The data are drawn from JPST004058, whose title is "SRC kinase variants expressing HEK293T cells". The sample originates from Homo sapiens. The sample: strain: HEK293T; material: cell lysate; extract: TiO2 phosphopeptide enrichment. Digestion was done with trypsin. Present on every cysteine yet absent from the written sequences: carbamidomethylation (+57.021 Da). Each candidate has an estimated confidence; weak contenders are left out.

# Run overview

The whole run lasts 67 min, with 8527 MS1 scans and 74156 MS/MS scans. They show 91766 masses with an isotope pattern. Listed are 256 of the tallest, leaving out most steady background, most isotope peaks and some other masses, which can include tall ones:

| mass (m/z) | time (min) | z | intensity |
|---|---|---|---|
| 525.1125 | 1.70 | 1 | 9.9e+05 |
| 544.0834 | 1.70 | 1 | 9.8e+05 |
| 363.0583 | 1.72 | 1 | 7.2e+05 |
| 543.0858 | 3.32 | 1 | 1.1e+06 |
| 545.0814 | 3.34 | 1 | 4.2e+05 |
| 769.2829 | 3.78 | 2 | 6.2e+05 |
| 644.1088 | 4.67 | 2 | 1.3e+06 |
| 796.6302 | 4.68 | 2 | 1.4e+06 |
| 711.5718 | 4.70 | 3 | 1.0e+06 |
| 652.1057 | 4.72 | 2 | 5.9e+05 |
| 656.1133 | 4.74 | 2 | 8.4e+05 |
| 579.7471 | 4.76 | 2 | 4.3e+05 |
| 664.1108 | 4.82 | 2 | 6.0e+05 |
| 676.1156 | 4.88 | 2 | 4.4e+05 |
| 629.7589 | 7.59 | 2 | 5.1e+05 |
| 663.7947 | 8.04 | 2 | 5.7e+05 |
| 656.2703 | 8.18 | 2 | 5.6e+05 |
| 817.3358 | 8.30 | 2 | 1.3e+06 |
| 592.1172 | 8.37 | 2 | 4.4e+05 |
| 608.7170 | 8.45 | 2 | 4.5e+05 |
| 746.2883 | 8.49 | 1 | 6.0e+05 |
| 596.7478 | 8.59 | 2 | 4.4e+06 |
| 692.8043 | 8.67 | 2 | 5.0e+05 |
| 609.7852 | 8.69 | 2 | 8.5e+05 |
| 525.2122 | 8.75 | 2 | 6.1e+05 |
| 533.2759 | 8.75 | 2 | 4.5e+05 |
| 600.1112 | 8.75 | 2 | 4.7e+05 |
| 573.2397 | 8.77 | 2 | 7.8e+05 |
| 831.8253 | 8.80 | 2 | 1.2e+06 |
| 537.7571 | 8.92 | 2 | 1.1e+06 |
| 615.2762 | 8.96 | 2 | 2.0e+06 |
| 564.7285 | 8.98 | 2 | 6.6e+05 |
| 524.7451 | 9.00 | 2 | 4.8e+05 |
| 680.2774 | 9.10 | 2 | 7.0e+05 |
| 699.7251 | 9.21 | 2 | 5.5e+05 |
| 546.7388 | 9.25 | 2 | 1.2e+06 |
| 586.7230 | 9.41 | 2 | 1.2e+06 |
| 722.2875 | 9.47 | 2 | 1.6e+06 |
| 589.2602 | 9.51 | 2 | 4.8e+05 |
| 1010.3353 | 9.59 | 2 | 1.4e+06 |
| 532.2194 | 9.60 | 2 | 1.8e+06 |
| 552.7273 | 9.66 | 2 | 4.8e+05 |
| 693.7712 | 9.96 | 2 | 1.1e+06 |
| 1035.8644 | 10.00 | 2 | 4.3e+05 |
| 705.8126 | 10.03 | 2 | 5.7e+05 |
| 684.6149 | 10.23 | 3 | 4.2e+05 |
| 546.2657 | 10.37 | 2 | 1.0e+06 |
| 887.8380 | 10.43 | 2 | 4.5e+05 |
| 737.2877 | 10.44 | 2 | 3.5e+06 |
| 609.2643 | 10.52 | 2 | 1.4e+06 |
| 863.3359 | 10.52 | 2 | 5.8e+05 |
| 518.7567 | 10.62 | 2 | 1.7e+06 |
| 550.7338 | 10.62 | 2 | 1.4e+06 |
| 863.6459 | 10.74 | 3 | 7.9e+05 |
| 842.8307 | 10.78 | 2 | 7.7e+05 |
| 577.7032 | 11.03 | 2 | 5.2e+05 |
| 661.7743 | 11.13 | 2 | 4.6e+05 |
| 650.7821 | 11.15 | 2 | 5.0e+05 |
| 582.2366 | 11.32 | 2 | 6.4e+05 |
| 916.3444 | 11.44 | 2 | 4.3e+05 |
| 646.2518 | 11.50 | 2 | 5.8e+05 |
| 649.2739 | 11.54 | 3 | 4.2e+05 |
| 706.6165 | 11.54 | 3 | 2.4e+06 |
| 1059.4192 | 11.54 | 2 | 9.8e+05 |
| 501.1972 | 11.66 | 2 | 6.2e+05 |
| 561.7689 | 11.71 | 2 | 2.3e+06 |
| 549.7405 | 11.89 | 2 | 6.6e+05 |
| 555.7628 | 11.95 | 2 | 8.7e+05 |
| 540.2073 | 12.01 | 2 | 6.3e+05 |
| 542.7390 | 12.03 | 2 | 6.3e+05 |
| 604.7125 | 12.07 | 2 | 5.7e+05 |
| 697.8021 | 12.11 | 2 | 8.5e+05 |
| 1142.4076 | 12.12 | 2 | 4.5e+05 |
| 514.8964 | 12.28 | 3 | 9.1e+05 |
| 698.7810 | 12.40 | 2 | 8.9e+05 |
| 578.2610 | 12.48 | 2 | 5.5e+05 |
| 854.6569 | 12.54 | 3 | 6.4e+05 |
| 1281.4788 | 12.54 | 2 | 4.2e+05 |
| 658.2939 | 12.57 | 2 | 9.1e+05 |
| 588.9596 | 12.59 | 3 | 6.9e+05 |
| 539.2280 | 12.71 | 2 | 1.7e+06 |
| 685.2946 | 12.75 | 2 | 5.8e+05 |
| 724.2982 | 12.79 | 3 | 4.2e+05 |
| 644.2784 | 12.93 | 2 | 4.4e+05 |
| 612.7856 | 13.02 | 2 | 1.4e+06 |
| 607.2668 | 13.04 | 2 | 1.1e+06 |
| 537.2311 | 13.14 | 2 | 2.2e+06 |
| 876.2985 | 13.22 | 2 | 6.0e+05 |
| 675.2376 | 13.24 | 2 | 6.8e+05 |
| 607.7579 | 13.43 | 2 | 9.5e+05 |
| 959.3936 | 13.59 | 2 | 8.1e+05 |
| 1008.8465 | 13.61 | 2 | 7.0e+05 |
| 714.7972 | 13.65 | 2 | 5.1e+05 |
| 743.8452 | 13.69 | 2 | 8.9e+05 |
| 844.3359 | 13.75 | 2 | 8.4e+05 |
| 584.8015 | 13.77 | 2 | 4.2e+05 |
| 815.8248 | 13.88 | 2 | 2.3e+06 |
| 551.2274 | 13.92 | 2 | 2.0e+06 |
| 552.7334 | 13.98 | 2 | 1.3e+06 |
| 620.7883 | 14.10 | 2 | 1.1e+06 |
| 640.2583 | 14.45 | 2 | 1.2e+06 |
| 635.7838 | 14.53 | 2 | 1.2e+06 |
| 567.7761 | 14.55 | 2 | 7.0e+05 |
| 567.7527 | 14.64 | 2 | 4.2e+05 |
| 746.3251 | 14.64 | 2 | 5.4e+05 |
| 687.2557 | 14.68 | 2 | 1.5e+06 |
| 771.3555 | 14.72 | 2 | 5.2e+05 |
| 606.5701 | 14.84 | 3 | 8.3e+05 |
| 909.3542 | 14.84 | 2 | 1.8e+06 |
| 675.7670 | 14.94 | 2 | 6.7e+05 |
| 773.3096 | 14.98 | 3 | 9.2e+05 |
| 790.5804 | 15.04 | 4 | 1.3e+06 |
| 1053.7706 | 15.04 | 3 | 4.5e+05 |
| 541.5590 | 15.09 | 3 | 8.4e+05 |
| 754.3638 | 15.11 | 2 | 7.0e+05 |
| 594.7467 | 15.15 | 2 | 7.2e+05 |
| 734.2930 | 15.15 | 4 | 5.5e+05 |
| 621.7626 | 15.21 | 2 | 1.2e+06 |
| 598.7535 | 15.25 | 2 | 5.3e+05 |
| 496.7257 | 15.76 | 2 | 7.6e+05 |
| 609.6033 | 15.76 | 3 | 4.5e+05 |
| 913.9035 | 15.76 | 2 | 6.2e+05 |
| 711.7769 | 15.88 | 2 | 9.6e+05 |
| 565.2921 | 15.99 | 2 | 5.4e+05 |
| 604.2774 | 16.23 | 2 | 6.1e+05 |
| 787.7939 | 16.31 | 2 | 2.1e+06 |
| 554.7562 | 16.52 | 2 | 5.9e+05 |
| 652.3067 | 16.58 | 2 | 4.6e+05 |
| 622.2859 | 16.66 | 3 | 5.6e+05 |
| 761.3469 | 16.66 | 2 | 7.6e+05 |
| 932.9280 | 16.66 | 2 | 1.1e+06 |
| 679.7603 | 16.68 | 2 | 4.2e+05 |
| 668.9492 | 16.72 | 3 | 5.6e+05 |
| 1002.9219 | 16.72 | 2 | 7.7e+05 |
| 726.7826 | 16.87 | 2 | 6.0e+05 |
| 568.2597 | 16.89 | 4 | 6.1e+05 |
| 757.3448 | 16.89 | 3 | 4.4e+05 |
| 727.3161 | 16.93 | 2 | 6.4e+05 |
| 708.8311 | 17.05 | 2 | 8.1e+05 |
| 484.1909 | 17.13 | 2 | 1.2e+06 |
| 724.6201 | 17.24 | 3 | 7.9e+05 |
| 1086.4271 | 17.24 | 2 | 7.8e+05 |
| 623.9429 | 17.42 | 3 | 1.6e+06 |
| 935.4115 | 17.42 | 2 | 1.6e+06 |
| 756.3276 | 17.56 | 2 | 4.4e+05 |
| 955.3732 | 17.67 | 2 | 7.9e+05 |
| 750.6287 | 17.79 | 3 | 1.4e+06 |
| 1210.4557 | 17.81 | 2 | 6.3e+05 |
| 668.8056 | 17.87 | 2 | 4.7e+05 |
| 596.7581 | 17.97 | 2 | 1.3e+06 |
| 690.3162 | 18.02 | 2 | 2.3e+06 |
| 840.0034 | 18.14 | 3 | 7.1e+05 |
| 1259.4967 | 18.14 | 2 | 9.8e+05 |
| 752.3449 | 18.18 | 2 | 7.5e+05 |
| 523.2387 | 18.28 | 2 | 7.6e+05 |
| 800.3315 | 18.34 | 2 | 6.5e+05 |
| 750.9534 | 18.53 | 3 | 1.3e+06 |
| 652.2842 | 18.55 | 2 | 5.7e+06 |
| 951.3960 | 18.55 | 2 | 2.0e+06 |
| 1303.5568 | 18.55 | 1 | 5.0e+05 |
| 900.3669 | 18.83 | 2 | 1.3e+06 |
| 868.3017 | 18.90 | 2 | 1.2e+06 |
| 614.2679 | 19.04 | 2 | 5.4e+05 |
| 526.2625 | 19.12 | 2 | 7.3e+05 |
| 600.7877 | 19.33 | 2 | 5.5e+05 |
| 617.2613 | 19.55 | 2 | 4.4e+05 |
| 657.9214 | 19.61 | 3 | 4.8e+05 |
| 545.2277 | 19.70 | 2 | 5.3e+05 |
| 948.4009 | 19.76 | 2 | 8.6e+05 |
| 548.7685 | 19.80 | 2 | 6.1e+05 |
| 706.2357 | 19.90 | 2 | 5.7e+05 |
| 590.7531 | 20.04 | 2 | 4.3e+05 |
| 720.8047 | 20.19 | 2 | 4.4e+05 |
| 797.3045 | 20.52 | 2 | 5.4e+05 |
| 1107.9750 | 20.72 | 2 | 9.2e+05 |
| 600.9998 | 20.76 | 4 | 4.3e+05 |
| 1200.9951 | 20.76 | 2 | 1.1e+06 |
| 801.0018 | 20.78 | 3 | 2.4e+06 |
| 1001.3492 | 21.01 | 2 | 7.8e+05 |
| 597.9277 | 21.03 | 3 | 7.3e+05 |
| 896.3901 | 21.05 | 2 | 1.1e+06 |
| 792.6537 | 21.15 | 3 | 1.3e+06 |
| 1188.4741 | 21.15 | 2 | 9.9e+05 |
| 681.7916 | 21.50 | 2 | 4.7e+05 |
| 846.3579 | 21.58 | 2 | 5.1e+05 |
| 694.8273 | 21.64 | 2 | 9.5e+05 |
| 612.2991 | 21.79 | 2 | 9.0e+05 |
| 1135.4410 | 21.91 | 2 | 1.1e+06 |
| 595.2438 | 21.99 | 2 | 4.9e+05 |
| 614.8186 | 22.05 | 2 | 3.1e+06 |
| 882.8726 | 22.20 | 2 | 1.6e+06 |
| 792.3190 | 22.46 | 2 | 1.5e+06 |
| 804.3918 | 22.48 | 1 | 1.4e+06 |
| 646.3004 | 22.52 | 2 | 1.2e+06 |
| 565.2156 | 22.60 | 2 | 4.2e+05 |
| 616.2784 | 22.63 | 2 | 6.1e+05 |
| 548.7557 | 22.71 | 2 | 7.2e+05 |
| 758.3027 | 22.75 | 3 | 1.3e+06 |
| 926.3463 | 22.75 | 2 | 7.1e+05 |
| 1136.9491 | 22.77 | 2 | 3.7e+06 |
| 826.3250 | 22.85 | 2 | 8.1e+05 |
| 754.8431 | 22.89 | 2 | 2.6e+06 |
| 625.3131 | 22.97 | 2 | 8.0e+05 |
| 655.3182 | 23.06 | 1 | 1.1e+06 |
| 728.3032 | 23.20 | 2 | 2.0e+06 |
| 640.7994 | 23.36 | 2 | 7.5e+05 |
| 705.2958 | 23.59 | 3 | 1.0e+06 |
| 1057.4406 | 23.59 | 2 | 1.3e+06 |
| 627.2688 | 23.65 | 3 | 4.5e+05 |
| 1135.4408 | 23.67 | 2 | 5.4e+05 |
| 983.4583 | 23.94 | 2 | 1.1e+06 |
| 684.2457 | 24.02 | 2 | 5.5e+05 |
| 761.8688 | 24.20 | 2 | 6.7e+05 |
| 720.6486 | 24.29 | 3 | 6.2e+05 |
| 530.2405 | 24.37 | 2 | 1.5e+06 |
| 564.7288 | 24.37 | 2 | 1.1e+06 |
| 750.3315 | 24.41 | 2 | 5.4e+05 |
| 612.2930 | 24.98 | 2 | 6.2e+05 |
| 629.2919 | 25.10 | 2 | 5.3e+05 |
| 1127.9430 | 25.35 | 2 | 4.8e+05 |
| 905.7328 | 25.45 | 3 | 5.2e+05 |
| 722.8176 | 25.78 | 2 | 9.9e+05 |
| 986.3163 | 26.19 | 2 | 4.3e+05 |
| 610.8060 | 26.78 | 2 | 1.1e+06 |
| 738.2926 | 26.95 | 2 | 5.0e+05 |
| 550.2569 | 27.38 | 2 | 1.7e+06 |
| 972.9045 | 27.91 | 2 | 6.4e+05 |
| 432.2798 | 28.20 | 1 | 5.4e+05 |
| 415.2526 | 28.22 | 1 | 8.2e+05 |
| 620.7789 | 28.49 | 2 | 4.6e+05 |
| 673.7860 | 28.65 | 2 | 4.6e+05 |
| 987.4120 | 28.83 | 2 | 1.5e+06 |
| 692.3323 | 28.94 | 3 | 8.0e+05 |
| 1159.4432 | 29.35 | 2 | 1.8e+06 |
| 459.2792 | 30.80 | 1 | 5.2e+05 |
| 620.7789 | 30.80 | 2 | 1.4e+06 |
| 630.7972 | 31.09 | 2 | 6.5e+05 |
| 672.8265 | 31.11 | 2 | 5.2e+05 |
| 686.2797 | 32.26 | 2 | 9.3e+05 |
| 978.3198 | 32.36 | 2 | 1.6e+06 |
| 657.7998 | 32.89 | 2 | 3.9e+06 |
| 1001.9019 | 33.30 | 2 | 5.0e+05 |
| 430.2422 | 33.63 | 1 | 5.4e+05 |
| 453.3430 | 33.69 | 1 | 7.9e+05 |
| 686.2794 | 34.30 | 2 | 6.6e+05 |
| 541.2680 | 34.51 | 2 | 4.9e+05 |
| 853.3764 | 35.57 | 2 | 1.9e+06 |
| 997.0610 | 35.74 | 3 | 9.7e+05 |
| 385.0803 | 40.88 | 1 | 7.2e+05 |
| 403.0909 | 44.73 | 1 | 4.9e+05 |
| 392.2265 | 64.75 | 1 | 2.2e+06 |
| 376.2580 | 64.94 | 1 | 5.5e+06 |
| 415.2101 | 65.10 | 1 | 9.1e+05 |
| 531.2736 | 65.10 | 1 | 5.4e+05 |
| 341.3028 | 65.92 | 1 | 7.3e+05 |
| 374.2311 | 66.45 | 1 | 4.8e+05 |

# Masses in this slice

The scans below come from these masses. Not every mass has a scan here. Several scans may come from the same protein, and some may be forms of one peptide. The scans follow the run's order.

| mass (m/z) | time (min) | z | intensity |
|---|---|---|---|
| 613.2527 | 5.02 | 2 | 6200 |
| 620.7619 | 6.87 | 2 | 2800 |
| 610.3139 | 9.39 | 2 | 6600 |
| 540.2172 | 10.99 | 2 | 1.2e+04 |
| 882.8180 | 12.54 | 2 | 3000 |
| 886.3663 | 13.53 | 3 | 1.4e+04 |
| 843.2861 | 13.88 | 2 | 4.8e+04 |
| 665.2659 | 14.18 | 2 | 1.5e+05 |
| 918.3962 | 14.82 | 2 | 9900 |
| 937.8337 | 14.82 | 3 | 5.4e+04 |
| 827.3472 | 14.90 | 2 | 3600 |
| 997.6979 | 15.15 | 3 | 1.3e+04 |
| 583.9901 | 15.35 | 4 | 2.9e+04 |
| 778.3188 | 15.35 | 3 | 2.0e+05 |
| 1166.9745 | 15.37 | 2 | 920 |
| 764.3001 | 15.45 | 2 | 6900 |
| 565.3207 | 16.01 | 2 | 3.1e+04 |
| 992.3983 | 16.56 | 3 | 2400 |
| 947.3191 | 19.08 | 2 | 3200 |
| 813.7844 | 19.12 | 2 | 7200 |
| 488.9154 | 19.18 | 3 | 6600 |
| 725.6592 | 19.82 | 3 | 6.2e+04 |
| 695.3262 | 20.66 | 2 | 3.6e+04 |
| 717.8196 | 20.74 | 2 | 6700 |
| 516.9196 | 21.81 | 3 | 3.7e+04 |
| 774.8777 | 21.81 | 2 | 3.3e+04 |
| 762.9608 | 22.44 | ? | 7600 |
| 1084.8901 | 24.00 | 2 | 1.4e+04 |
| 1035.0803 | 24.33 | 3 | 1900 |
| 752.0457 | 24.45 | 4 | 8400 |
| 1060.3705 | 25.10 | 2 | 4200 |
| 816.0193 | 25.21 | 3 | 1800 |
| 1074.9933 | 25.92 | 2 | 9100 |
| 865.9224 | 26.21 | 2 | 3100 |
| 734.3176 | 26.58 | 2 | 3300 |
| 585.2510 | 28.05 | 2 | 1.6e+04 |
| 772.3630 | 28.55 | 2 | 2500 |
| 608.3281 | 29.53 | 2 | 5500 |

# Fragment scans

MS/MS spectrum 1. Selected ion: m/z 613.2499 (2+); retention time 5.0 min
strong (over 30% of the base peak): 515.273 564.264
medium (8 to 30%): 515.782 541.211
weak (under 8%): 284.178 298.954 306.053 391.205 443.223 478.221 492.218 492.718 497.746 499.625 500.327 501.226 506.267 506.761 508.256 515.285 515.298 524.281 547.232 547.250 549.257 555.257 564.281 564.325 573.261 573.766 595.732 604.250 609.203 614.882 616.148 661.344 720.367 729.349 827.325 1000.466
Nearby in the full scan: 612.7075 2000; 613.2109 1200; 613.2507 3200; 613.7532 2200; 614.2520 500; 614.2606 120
First choice: no confident match

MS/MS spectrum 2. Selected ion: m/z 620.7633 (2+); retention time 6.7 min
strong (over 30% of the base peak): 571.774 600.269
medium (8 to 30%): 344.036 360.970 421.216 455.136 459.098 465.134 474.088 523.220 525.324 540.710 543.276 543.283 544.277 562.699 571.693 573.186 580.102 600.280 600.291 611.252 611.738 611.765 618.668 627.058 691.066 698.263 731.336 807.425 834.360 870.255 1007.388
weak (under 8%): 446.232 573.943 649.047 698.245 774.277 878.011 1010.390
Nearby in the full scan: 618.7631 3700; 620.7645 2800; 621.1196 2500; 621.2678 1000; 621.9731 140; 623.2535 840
First choice: RTEGSS(+79.97)PPDSK
Certainty: 60%
Could also be: RTEGS(+79.97)SPPDSK (20%); RT(+79.97)EGSSPPDSK (10%)
The doubt is over which residue is modified.
From: Isoform 3 of Ligand-dependent corepressor (LCOR, Q96JN0-3)
Annotation (top candidate): 446.23 = y(4) | 543.28 = y(5) | 698.25 = b(6) | 1007.39 = b(9) | 600.27 = b(6)-H3PO4 | 571.77 = precursor-H3PO4^2 | 611.77 = precursor-H2O^2

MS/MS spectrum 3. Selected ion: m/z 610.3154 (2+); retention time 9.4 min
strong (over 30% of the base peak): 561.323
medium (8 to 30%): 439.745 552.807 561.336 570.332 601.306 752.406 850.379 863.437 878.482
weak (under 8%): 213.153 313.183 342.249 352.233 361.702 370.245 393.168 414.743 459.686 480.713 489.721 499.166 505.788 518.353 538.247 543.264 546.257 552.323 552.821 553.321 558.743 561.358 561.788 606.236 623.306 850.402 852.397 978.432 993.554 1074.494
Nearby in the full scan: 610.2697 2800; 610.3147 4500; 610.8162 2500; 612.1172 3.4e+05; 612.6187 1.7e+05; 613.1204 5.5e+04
First choice: no peptide assigned

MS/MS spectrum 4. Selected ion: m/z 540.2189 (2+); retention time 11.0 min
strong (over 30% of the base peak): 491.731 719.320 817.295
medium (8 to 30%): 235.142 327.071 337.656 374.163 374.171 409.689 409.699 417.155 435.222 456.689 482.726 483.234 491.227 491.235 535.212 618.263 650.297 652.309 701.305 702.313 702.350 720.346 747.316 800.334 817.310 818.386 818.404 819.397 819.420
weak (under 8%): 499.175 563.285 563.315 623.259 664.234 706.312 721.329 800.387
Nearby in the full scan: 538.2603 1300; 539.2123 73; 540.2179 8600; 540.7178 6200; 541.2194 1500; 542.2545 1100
First choice: YVS(+79.97)SEGTEK
Certainty: 95%
Could also be: none in contention
From: Ankyrin-2 (ANK2, Q01484)
Annotation: 650.30 = y(6) | 817.30 = y(7) | 719.32 = y(7)-H3PO4 | 818.39 = y(8)-H3PO4 | 409.70 = y(8)-H3PO4^2 | 706.31 = b(7)-H3PO4 | 235.14 = a(2) | 491.23 = precursor-H3PO4^2

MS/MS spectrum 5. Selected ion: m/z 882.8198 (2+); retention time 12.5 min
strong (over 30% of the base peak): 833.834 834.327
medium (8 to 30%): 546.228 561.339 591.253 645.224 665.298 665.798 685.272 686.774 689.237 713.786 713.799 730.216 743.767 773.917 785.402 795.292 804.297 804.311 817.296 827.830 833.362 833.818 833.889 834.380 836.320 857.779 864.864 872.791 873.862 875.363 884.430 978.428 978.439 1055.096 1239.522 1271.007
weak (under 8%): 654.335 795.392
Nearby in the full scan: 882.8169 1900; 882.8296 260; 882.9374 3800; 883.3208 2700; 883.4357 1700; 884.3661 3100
First choice: GNS(+79.97)PPSS(+79.97)GEACREEK
Certainty: 40%
Could also be: GNS(+79.97)PPS(+79.97)SGEACREEK (20%)
The doubt is over which residue is modified.
From: N-alpha-acetyltransferase 10 (NAA10, P41227), if the peptide is right
Annotation (top candidate): 978.43 = y(8) | 713.79 = y(12)^2 | 689.24 = b(7)-H3PO4 | 833.83 = precursor-H3PO4^2

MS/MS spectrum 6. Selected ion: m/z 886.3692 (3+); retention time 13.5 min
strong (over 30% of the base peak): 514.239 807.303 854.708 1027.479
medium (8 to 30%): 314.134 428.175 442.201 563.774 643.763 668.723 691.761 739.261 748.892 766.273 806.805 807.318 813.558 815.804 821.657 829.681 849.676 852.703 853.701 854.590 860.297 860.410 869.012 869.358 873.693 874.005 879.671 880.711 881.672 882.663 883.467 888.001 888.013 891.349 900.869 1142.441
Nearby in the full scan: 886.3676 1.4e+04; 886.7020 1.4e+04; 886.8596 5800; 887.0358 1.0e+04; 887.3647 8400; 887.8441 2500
First choice: GNTES(+79.97)KTDGDDTETVPSEQSHASGK
Certainty: 25%
Could also be: GNT(+79.97)ESKTDGDDTETVPSEQSHASGK (10%); GNTESKT(+79.97)DGDDTETVPSEQSHASGK (10%); GNTESKTDGDDT(+79.97)ETVPSEQSHASGK (5%)
The doubt is over which residue is modified.
From: Ribosome quality control complex subunit TCF25 (TCF25, Q9BQ70), if the peptide is right
Annotation (top candidate): 1027.48 = y(10) | 514.24 = y(10)^2 | 563.77 = y(11)^2 | 766.27 = b(14)^2 | 815.80 = b(15)^2 | 806.81 = b(15)-H2O^2 | 807.30 = b(15)-NH3^2 | 853.70 = precursor-H3PO4^3 | 314.13 = int(PSE)

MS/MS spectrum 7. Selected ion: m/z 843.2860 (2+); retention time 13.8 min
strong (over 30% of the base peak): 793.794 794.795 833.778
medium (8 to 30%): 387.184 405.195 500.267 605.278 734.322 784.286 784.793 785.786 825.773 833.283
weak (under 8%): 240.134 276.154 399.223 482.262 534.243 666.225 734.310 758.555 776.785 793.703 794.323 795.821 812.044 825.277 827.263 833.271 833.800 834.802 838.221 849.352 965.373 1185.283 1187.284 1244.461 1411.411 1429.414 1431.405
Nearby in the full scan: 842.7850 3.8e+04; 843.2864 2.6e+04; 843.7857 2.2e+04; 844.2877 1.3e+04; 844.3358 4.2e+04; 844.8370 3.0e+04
First choice: T(+79.97)PEEVS(+79.97)T(+79.97)PAEEEK
Certainty: 70%
Could also be: none in contention
From: Ankyrin-2 (ANK2, Q01484), if the peptide is right
Annotation: 276.15 = y(2) | 405.20 = y(3) | 534.24 = y(4) | 605.28 = y(5) | 387.18 = y(3)-H2O

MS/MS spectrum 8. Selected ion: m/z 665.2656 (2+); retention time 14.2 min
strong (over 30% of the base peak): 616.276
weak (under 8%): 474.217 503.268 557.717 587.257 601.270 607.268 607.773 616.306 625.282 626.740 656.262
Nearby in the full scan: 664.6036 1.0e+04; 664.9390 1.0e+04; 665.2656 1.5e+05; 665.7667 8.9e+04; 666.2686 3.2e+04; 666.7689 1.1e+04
First choice: SQS(+79.97)WEERGDR
Certainty: 75%
Could also be: S(+79.97)QSWEERGDR (15%)
The doubt is over which residue is modified.
From: GRB10-interacting GYF protein 2 (GIGYF2, Q6Y7W6)
Annotation (top candidate): 503.27 = y(4) | 474.22 = y(7)^2 | 557.72 = y(8)^2 | 616.28 = precursor-H3PO4^2 | 656.26 = precursor-H2O^2 | 601.27 = int(WEER)

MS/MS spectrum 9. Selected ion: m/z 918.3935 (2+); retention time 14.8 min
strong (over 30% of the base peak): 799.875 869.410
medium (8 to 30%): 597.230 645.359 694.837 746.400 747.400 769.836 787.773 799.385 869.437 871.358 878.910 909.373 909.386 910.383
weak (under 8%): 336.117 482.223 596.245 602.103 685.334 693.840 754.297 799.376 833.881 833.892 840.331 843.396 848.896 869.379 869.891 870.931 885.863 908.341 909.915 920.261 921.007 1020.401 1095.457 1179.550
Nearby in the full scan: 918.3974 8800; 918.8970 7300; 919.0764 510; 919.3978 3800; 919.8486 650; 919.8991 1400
First choice: unassigned

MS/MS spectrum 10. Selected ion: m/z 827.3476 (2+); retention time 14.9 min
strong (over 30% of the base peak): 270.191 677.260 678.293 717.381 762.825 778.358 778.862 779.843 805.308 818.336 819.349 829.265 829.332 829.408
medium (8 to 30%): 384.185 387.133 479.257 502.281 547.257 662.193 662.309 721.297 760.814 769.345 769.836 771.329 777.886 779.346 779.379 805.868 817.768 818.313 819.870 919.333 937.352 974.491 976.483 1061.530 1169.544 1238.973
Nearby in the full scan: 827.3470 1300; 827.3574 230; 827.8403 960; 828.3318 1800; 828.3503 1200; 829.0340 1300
First choice: HS(+79.97)NSSSGSLTNTPER
Certainty: 25%
Could also be: HSNS(+79.97)SSGSLTNTPER (20%); HSNSS(+79.97)SGSLTNTPER (15%)
The doubt is over which residue is modified.
From: Hippocampus abundant transcript-like protein 1 (MFSD14B, Q5SR56), if the peptide is right
Annotation (top candidate): 974.49 = y(9) | 1061.53 = y(10) | 937.35 = b(9) | 384.19 = y(3)-NH3 | 662.19 = b(6)-H2O | 919.33 = b(9)-H2O | 778.36 = precursor-H3PO4^2 | 818.34 = precursor-H2O^2 | 778.86 = precursor-H3PO4^2 M+1

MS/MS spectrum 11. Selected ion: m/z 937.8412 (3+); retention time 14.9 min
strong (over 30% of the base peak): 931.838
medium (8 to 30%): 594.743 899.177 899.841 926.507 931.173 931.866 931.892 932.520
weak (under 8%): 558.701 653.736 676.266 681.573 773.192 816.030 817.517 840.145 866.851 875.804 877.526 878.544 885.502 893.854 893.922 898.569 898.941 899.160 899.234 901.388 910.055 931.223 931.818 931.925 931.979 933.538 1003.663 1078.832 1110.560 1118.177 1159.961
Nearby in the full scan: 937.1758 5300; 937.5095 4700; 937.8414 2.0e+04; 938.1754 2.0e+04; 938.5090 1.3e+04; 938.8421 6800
First choice: none found

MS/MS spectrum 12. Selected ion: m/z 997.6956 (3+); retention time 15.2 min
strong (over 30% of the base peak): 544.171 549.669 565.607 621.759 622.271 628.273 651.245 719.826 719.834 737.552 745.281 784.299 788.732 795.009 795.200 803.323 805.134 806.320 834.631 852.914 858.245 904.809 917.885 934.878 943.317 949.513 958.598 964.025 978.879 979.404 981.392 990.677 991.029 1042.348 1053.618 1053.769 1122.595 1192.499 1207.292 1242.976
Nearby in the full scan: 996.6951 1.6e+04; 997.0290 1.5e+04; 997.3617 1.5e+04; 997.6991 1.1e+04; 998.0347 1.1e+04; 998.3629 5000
First choice: not identified

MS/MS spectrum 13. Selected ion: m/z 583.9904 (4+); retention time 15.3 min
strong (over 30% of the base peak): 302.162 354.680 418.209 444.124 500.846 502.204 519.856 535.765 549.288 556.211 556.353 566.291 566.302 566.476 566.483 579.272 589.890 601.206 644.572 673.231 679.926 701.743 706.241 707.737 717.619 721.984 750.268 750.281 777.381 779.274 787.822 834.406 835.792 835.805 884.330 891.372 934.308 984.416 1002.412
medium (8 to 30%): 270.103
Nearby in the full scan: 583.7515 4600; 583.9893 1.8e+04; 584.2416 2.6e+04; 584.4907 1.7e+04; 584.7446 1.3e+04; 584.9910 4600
First choice: APKPDGPGGGPGGSHMGGNY(+79.97)GDDR
Certainty: 90%
Could also be: none in contention
From: RNA-binding protein FUS (FUS, P35637)
Annotation: 601.21 = y(10)^2 | 673.23 = y(12)^2 | 701.74 = y(13)^2 | 750.27 = y(14)^2 | 835.81 = y(17)^2 | 884.33 = y(18)^2 | 589.89 = y(18)^3 | 566.29 = b(6) | 777.38 = b(9) | 834.41 = b(10)

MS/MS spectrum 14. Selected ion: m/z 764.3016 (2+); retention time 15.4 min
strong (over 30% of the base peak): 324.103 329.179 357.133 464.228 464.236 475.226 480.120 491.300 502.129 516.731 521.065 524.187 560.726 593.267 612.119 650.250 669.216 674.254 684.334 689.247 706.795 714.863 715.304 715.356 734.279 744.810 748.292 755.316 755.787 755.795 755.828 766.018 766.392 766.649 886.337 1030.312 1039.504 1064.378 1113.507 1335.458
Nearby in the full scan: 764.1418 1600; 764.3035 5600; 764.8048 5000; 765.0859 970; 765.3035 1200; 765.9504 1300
First choice: YQRDY(+79.97)EEMASR
Certainty: 60%
Could also be: none in contention
From: Protein PML (PML, P29590), if the peptide is right
Annotation: 464.23 = y(4) | 593.27 = y(5) | 1064.38 = b(7) | 674.25 = y(10)-NH3^2 | 524.19 = b(7)-NH3^2 | 1335.46 = b(10)-H2O | 715.30 = precursor-H3PO4^2 | 755.79 = precursor-NH3^2

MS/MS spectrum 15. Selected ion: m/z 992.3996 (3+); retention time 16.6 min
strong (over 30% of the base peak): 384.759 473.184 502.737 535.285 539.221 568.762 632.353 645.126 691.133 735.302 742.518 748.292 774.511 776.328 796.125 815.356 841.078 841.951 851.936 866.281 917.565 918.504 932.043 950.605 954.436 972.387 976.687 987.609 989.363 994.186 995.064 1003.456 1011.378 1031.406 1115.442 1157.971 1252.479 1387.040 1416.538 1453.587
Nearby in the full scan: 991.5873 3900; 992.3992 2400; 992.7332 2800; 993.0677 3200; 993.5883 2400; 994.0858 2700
First choice: SPCAGSTSLSHS(+79.97)PGCSSTQGNGENSTEAK
Certainty: 15%
Could also be: SPCAGSTSLSHSPGCSSTQGNGENS(+79.97)TEAK (15%); SPCAGSTSLS(+79.97)HSPGCSSTQGNGENSTEAK (5%); SPCAGSTSLSHSPGCSST(+79.97)QGNGENSTEAK (5%)
The doubt is over which residue is modified.
From: Isoform 3 of Ligand-dependent corepressor (LCOR, Q96JN0-3), if the peptide is right
Annotation (top candidate): 1157.97 = y(22)^2 | 473.18 = b(5) | 748.29 = b(8) | 1252.48 = b(12) | 776.33 = y(15)-H2O^2 | 1387.04 = y(27)-H2O^2

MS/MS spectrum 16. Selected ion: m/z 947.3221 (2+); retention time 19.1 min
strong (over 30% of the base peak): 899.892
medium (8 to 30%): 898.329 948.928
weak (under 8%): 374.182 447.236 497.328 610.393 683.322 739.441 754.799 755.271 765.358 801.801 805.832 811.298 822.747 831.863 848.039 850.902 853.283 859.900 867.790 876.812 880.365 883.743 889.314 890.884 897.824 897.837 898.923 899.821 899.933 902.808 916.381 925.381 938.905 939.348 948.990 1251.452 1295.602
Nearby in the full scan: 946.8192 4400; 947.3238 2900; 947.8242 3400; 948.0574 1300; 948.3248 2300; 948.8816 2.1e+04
First choice: WDDDCNT(+79.97)CQCLNGR
Certainty: 60%
Could also be: none in contention
From: Protein jagged-1 (JAG1, P78504), if the peptide is right
Annotation: 898.33 = precursor-H3PO4^2

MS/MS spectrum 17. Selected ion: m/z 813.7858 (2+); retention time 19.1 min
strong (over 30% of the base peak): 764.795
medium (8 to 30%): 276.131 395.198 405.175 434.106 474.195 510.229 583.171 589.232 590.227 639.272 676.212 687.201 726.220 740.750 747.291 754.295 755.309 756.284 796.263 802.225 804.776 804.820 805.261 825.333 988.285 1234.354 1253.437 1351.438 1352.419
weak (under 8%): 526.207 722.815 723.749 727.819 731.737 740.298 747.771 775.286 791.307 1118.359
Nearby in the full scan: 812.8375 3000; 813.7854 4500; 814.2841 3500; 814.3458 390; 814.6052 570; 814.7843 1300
First choice: FQES(+79.97)DDADEDYGR
Certainty: 99%
Could also be: none in contention
From: Nuclear ubiquitous casein and cyclin-dependent kinase substrate 1 (NUCKS1, Q9H1E3)
Annotation: 395.20 = y(3) | 510.23 = y(4) | 639.27 = y(5) | 754.30 = y(6) | 825.33 = y(7) | 1351.44 = y(11) | 676.21 = y(11)^2 | 276.13 = b(2) | 405.18 = b(3) | 687.20 = b(5) | 802.23 = b(6) | 988.29 = b(8) | 1253.44 = y(11)-H3PO4 | 731.74 = y(12)-NH3^2 | 474.20 = b(4)-H3PO4 | 589.23 = b(5)-H3PO4 | 775.29 = b(7)-H3PO4 | 764.80 = precursor-H3PO4^2 | 804.78 = precursor-H2O^2 | 805.26 = precursor-NH3^2

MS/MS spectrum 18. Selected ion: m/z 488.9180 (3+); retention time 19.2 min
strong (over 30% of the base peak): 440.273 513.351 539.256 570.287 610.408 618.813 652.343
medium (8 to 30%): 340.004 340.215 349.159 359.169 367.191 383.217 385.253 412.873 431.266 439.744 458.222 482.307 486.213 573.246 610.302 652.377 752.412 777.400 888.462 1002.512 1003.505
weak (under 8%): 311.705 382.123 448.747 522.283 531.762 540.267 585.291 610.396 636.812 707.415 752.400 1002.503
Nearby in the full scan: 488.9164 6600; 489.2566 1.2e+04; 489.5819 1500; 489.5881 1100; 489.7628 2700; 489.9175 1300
First choice: LDPHNHVLYSNR
Certainty: 99%
Could also be: none in contention
From: Stress-induced-phosphoprotein 1 (STIP1, P31948)
Annotation: 539.26 = y(4) | 652.34 = y(5) | 888.46 = y(7) | 1002.51 = y(8) | 570.29 = y(9)^2 | 618.81 = y(10)^2 | 359.17 = y(3)-NH3 | 610.30 = y(10)-NH3^2 | 349.16 = b(6)-NH3^2 | 636.81 = b(11)-H2O^2 | 585.29 = int(PHNHV)

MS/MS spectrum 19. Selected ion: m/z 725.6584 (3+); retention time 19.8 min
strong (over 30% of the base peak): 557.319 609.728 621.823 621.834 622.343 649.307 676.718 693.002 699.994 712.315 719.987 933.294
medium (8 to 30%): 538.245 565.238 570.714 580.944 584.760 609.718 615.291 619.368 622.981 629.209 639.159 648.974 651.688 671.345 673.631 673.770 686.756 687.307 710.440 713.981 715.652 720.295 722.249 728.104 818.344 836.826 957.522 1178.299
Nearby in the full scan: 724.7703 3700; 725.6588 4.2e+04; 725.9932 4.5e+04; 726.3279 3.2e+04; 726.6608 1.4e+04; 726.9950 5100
First choice: DDTSRY(+79.97)DERPGPSPLPHR
Certainty: 60%
Could also be: DDTS(+79.97)RYDERPGPSPLPHR (20%); DDT(+79.97)SRYDERPGPSPLPHR (5%)
The doubt is over which residue is modified.
From: U1 small nuclear ribonucleoprotein 70 kDa (SNRNP70, P08621)
Annotation (top candidate): 619.37 = y(5) | 957.52 = y(9) | 557.32 = y(10)^2 | 621.83 = y(11)^2 | 615.29 = y(15)^3 | 648.97 = y(16)^3 | 933.29 = b(7) | 609.73 = b(9)^2 | 686.76 = b(11)^2 | 693.00 = precursor-H3PO4^3 | 719.99 = precursor-NH3^3

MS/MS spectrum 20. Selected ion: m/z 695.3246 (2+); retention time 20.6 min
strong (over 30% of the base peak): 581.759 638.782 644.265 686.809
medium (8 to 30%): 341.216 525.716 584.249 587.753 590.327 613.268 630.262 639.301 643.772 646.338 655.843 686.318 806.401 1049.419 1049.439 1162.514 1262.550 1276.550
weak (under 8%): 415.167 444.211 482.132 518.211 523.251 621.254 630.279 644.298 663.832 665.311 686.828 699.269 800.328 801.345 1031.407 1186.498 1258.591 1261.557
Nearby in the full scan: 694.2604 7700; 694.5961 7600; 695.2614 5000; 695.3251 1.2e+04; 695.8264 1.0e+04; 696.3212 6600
First choice: INLY(+79.97)TDRETGK
Certainty: 99%
Could also be: none in contention
From: RNA-binding protein FUS (FUS, P35637)
Annotation: 590.33 = y(5) | 806.40 = y(7) | 1049.44 = y(8) | 1162.51 = y(9) | 581.76 = y(9)^2 | 1276.55 = y(10) | 638.78 = y(10)^2 | 341.22 = b(3) | 584.25 = b(4) | 800.33 = b(6) | 1186.50 = b(9) | 1031.41 = y(8)-H2O | 630.26 = y(10)-NH3^2 | 613.27 = b(10)-H2O^2 | 646.34 = precursor-H3PO4^2 | 686.32 = precursor-H2O^2 | 686.81 = precursor-NH3^2

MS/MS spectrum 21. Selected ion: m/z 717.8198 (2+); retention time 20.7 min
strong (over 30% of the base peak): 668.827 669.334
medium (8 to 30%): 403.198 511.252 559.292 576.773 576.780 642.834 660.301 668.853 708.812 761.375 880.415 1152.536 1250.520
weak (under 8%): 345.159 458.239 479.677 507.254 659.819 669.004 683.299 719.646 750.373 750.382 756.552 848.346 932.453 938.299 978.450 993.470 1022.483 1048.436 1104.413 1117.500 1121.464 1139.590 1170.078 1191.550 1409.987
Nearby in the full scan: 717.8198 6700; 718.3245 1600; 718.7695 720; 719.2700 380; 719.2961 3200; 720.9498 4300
First choice: ALMAAEDKYS(+79.97)QK
Certainty: 99%
Could also be: none in contention
From: Isoform 3 of Tropomyosin alpha-1 chain (TPM1, P09493-3) (or a close relative)
Annotation: 848.35 = y(6) | 1048.44 = y(8) | 1250.52 = y(10) | 458.24 = b(5) | 993.47 = b(9) | 507.25 = y(4)-H3PO4 | 750.38 = y(6)-H3PO4 | 511.25 = y(9)-H3PO4^2 | 1152.54 = y(10)-H3PO4 | 576.77 = y(10)-H3PO4^2 | 668.83 = precursor-H3PO4^2 | 708.81 = precursor-H2O^2

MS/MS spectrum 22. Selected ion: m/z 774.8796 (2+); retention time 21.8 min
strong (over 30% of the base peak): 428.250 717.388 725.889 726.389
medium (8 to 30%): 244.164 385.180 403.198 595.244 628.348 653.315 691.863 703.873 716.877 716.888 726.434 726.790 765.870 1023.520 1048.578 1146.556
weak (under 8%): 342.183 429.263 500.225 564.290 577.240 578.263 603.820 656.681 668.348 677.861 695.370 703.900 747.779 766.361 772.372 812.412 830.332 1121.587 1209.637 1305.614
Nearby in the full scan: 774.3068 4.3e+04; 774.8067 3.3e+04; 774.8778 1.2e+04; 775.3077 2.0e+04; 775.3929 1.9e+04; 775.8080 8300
First choice: PFSAPKPQTS(+79.97)PSPK
Certainty: 98%
Could also be: none in contention
From: Adenylyl cyclase-associated protein 1 (CAP1, Q01518)
Annotation: 244.16 = y(2) | 428.25 = y(4) | 595.24 = y(5) | 1146.56 = y(10) | 403.20 = b(4) | 628.35 = b(6) | 577.24 = y(5)-H2O | 726.39 = y(7)-H3PO4 | 1048.58 = y(10)-H3PO4 | 603.82 = y(12)-H3PO4^2 | 1023.52 = b(10)-H3PO4 | 725.89 = precursor-H3PO4^2 | 765.87 = precursor-H2O^2 | 766.36 = precursor-NH3^2

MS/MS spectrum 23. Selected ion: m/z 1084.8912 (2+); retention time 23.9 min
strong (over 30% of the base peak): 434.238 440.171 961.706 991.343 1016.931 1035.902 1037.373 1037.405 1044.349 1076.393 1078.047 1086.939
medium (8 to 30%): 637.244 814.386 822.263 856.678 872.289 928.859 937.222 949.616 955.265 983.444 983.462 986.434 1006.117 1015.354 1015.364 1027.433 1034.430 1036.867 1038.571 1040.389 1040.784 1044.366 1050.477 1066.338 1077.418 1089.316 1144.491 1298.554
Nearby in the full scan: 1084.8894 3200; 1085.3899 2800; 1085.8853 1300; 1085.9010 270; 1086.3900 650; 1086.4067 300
First choice: HSCSPMGDGDPEAMEES(+79.97)PR
Certainty: 60%
Could also be: none in contention
From: Ubiquitin carboxyl-terminal hydrolase 36 (USP36, Q9P275), if the peptide is right
Annotation: 872.29 = b(8) | 1044.35 = b(10) | 1027.43 = y(9)-H3PO4 | 1035.90 = precursor-H3PO4^2 | 1076.39 = precursor-NH3^2

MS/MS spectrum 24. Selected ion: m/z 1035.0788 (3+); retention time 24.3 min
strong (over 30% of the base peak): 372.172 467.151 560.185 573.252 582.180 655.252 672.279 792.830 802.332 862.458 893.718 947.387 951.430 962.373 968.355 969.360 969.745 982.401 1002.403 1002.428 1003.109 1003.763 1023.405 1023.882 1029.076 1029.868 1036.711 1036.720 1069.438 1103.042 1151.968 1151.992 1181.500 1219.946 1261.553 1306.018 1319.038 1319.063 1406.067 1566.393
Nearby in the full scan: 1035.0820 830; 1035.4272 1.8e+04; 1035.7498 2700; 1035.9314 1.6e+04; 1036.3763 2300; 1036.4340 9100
First choice: EDEGEIQPENKEDS(+79.97)IENVRETDSSNC
Certainty: 85%
Could also be: none in contention
From: Shootin-1 (SHTN1, A0MZ66)
Annotation: 467.15 = y(4) | 582.18 = y(5) | 968.36 = y(8) | 1181.50 = y(10) | 1151.97 = y(19)^2 | 560.19 = b(5) | 1261.55 = b(21)^2 | 1319.04 = b(22)^2 | 1406.07 = b(24)^2 | 655.25 = b(6)-H2O | 1002.43 = precursor-H3PO4^3 | 1029.08 = precursor-H2O^3 | 969.36 = y(8) M+1

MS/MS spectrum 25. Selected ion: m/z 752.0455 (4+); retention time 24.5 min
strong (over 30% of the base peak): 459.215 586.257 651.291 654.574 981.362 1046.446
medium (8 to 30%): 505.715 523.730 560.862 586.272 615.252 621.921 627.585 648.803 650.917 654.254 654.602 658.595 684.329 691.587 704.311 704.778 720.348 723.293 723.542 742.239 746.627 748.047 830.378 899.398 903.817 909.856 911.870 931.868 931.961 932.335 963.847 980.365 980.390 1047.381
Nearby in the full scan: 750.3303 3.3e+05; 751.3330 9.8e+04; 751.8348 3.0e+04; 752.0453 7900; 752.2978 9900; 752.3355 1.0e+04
First choice: unassigned

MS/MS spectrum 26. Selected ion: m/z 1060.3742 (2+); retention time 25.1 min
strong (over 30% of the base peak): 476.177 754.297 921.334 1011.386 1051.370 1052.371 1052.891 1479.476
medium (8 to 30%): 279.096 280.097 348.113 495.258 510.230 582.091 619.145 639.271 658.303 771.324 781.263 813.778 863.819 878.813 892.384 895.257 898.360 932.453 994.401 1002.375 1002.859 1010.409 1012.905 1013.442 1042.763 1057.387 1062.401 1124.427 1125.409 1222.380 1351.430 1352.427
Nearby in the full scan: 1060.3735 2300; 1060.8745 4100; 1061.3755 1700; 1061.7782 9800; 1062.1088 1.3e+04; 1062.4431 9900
Against scan 17, this peptide measures about 493.18 Da heavier. The peaks in common include scan 17's y(4), y(5), y(6) and y(11). Moved by the same mass: scan 17's b(3) to 898.36 (b(7) here).
First choice: DYSQFQES(+79.97)DDADEDYGR
Certainty: 99%
Could also be: none in contention
From: Nuclear ubiquitous casein and cyclin-dependent kinase substrate 1 (NUCKS1, Q9H1E3)
Annotation: 510.23 = y(4) | 639.27 = y(5) | 754.30 = y(6) | 1222.38 = y(10) | 1351.43 = y(11) | 1479.48 = y(12) | 813.78 = y(13)^2 | 921.33 = y(15)^2 | 1002.86 = y(16)^2 | 279.10 = b(2) | 898.36 = b(7) | 348.11 = b(3)-H2O | 476.18 = b(4)-H2O | 1011.39 = precursor-H3PO4^2 | 1051.37 = precursor-H2O^2 | 1352.43 = y(11) M+1

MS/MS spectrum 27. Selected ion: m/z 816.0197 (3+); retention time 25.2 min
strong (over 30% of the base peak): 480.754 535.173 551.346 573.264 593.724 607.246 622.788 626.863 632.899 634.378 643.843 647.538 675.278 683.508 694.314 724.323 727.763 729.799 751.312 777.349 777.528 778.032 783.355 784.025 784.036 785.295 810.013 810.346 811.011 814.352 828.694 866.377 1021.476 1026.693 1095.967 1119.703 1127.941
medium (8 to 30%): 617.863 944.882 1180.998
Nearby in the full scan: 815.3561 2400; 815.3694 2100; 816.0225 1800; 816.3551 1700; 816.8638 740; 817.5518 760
First choice: M(+15.99)EEES(+79.97)QSQGRDLTLEENQVK
Certainty: 25%
Could also be: M(+15.99)EEESQSQGRDLT(+79.97)LEENQVK (15%); M(+15.99)EEESQS(+79.97)QGRDLTLEENQVK (15%)
The doubt is over which residue is modified.
From: Structural maintenance of chromosomes protein 1A (SMC1A, Q14683), if the peptide is right
Annotation (top candidate): 480.75 = y(8)^2 | 535.17 = b(4) | 785.30 = b(13)-H2O^2 | 866.38 = b(15)-H3PO4^2 | 783.36 = precursor-H3PO4^3 | 810.01 = precursor-H2O^3 | 810.35 = precursor-NH3^3

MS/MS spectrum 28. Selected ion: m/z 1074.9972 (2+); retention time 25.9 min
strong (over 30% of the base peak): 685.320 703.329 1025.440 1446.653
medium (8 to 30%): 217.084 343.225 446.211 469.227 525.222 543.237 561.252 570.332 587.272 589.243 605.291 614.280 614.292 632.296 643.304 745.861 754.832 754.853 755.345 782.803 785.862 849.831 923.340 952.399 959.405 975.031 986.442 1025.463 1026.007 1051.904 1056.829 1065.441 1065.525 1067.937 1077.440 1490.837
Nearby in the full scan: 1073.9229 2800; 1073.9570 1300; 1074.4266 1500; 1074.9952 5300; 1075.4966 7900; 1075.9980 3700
First choice: EASTTAAAPGEETS(+79.97)PVQVPAR
Certainty: 75%
Could also be: EASTTAAAPGEET(+79.97)SPVQVPAR (15%)
The doubt is over which residue is modified.
From: snRNA-activating protein complex subunit 4 (SNAPC4, Q5SXM2)
Annotation (top candidate): 570.33 = y(5) | 1446.65 = y(13) | 561.25 = b(6) | 632.30 = b(7) | 703.33 = b(8) | 986.44 = b(11) | 785.86 = y(15)-H2O^2 | 543.24 = b(6)-H2O | 614.28 = b(7)-H2O | 685.32 = b(8)-H2O | 1026.01 = precursor-H3PO4^2

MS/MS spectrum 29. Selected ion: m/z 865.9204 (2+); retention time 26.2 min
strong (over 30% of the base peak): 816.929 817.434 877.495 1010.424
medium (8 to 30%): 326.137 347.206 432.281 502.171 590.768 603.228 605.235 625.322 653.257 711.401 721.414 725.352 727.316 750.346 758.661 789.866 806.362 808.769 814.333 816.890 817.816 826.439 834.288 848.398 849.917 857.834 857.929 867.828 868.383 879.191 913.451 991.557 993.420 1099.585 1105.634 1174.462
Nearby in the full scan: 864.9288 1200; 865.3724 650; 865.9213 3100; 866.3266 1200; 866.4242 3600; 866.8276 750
First choice: RSSS(+79.97)ELNGVSTTSVVK
Certainty: 30%
Could also be: RSS(+79.97)SELNGVSTTSVVK (30%); RS(+79.97)SSELNGVSTTSVVK (30%)
The doubt is over which residue is modified.
From: Endophilin-A3 (SH3GL3, Q99963)
Annotation (top candidate): 432.28 = y(4) | 721.41 = y(7) | 877.50 = y(9) | 991.56 = y(10) | 1010.42 = b(9) | 993.42 = b(9)-NH3 | 816.93 = precursor-H3PO4^2

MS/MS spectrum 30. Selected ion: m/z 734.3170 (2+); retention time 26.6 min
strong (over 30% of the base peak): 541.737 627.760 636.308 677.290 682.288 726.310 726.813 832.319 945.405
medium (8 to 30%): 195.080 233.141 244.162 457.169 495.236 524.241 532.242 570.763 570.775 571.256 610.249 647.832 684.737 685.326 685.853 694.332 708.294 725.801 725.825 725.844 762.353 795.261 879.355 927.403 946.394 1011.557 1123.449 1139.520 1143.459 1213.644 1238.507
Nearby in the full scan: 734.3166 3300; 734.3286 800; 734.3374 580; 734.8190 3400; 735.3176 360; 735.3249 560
First choice: NVDGHLY(+79.97)ELDGR
Certainty: 99%
Could also be: none in contention
From: Ubiquitin carboxyl-terminal hydrolase isozyme L1 (UCHL1, P09936)
Annotation: 832.32 = y(6) | 945.41 = y(7) | 541.74 = y(8)^2 | 627.76 = y(10)^2 | 677.29 = y(11)^2 | 636.31 = b(6) | 927.40 = y(7)-H2O | 685.33 = precursor-H3PO4^2 | 725.80 = precursor-NH3^2

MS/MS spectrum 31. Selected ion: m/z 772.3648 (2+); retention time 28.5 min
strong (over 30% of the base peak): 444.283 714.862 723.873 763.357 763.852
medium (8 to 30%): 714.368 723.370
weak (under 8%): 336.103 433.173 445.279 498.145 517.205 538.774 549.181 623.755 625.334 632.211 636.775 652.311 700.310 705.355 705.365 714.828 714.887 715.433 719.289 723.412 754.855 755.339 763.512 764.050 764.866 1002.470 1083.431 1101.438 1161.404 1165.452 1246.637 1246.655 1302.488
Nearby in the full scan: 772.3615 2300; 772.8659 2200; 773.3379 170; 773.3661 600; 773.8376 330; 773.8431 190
First choice: QAS(+79.97)FTDVRDPSLK
Certainty: 40%
Could also be: QASFT(+79.97)DVRDPSLK (20%)
The doubt is over which residue is modified.
From: Intermembrane lipid transfer protein VPS13A (VPS13A, Q96RL7), if the peptide is right
Annotation (top candidate): 444.28 = y(4) | 1246.64 = y(11)-H3PO4 | 1002.47 = b(9)-H3PO4 | 1083.43 = b(9)-NH3 | 723.37 = precursor-H3PO4^2 | 763.36 = precursor-H2O^2 | 763.85 = precursor-NH3^2

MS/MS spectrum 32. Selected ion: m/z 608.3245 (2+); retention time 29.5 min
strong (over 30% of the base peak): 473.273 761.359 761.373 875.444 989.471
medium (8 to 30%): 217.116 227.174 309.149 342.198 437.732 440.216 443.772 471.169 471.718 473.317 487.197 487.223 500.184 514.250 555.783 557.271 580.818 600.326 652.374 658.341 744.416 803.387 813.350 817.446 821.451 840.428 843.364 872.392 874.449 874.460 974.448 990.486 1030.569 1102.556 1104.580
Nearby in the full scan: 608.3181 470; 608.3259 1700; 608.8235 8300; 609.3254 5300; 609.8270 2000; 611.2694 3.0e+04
First choice: LIDLCQPTQK
Certainty: 99%
Could also be: none in contention
From: Structural maintenance of chromosomes protein 1A (SMC1A, Q14683)
Annotation: 473.27 = y(4) | 761.36 = y(6) | 874.45 = y(7) | 437.73 = y(7)^2 | 989.47 = y(8) | 1102.56 = y(9) | 227.17 = b(2) | 342.20 = b(3) | 840.43 = b(7) | 487.20 = int(CQPT)

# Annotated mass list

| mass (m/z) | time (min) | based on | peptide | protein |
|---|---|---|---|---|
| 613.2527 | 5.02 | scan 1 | unknown | - |
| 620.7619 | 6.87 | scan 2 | RTEGSS(+79.97)PPDSK (site uncertain) | LCOR |
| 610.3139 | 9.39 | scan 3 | unknown | - |
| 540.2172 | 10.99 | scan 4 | YVS(+79.97)SEGTEK | ANK2 |
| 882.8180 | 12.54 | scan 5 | GNS(+79.97)PPSS(+79.97)GEACREEK (only a guess) | NAA10, if the peptide is right |
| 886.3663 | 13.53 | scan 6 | GNTES(+79.97)KTDGDDTETVPSEQSHASGK (only a guess) | TCF25, if the peptide is right |
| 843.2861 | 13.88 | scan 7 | T(+79.97)PEEVS(+79.97)T(+79.97)PAEEEK (uncertain) | ANK2, if the peptide is right |
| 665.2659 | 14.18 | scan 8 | SQS(+79.97)WEERGDR (site uncertain) | GIGYF2 |
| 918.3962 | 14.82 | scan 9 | unknown | - |
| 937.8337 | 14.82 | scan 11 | unknown | - |
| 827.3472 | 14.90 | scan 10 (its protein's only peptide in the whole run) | HS(+79.97)NSSSGSLTNTPER (only a guess) | MFSD14B, if the peptide is right (rests on one peptide) |
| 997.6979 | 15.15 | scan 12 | unknown | - |
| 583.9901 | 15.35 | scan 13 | APKPDGPGGGPGGSHMGGNY(+79.97)GDDR | FUS |
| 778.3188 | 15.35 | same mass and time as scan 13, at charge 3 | APKPDGPGGGPGGSHMGGNY(+79.97)GDDR | FUS |
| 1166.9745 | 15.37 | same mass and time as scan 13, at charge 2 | APKPDGPGGGPGGSHMGGNY(+79.97)GDDR | FUS |
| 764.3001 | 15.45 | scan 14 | YQRDY(+79.97)EEMASR (uncertain) | PML, if the peptide is right |
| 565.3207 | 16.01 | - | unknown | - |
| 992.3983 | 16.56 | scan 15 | SPCAGSTSLSHS(+79.97)PGCSSTQGNGENSTEAK (only a guess) | LCOR, if the peptide is right |
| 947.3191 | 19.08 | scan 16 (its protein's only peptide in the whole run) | WDDDCNT(+79.97)CQCLNGR (uncertain) | JAG1, if the peptide is right (rests on one peptide) |
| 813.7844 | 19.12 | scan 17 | FQES(+79.97)DDADEDYGR | NUCKS1 |
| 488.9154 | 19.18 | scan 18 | LDPHNHVLYSNR | STIP1 |
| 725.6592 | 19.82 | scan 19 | DDTSRY(+79.97)DERPGPSPLPHR (site uncertain) | SNRNP70 |
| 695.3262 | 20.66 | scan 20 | INLY(+79.97)TDRETGK | FUS |
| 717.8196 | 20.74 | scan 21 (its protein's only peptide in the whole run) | ALMAAEDKYS(+79.97)QK | TPM1 (or a close relative) (rests on one peptide) |
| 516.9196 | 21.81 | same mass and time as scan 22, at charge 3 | PFSAPKPQTS(+79.97)PSPK | CAP1 |
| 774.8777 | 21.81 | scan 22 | PFSAPKPQTS(+79.97)PSPK | CAP1 |
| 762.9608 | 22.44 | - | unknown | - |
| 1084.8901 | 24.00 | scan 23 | HSCSPMGDGDPEAMEES(+79.97)PR (uncertain) | USP36, if the peptide is right |
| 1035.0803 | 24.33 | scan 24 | EDEGEIQPENKEDS(+79.97)IENVRETDSSNC | SHTN1 |
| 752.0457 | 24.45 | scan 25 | unknown | - |
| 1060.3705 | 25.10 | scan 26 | DYSQFQES(+79.97)DDADEDYGR | NUCKS1 |
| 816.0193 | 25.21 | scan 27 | M(+15.99)EEES(+79.97)QSQGRDLTLEENQVK (only a guess) | SMC1A, if the peptide is right |
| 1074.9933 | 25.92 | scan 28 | EASTTAAAPGEETS(+79.97)PVQVPAR (site uncertain) | SNAPC4 |
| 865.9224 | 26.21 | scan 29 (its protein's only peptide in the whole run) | RSSS(+79.97)ELNGVSTTSVVK (site uncertain) | SH3GL3 (rests on one peptide) |
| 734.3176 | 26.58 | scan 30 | NVDGHLY(+79.97)ELDGR | UCHL1 |
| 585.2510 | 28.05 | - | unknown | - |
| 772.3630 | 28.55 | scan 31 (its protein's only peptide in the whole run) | QAS(+79.97)FTDVRDPSLK (only a guess) | VPS13A, if the peptide is right (rests on one peptide) |
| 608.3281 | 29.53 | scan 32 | LIDLCQPTQK | SMC1A |

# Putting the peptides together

- Scans 13 and 20: 2 peptides of RNA-binding protein FUS (FUS, P35637). These scans cover residues 322-332 and 449-472 of its 526 residues.
- Scans 17 and 26: 2 peptides of Nuclear ubiquitous casein and cyclin-dependent kinase substrate 1 (NUCKS1, Q9H1E3). These scans cover residues 12-28 of its 243 residues.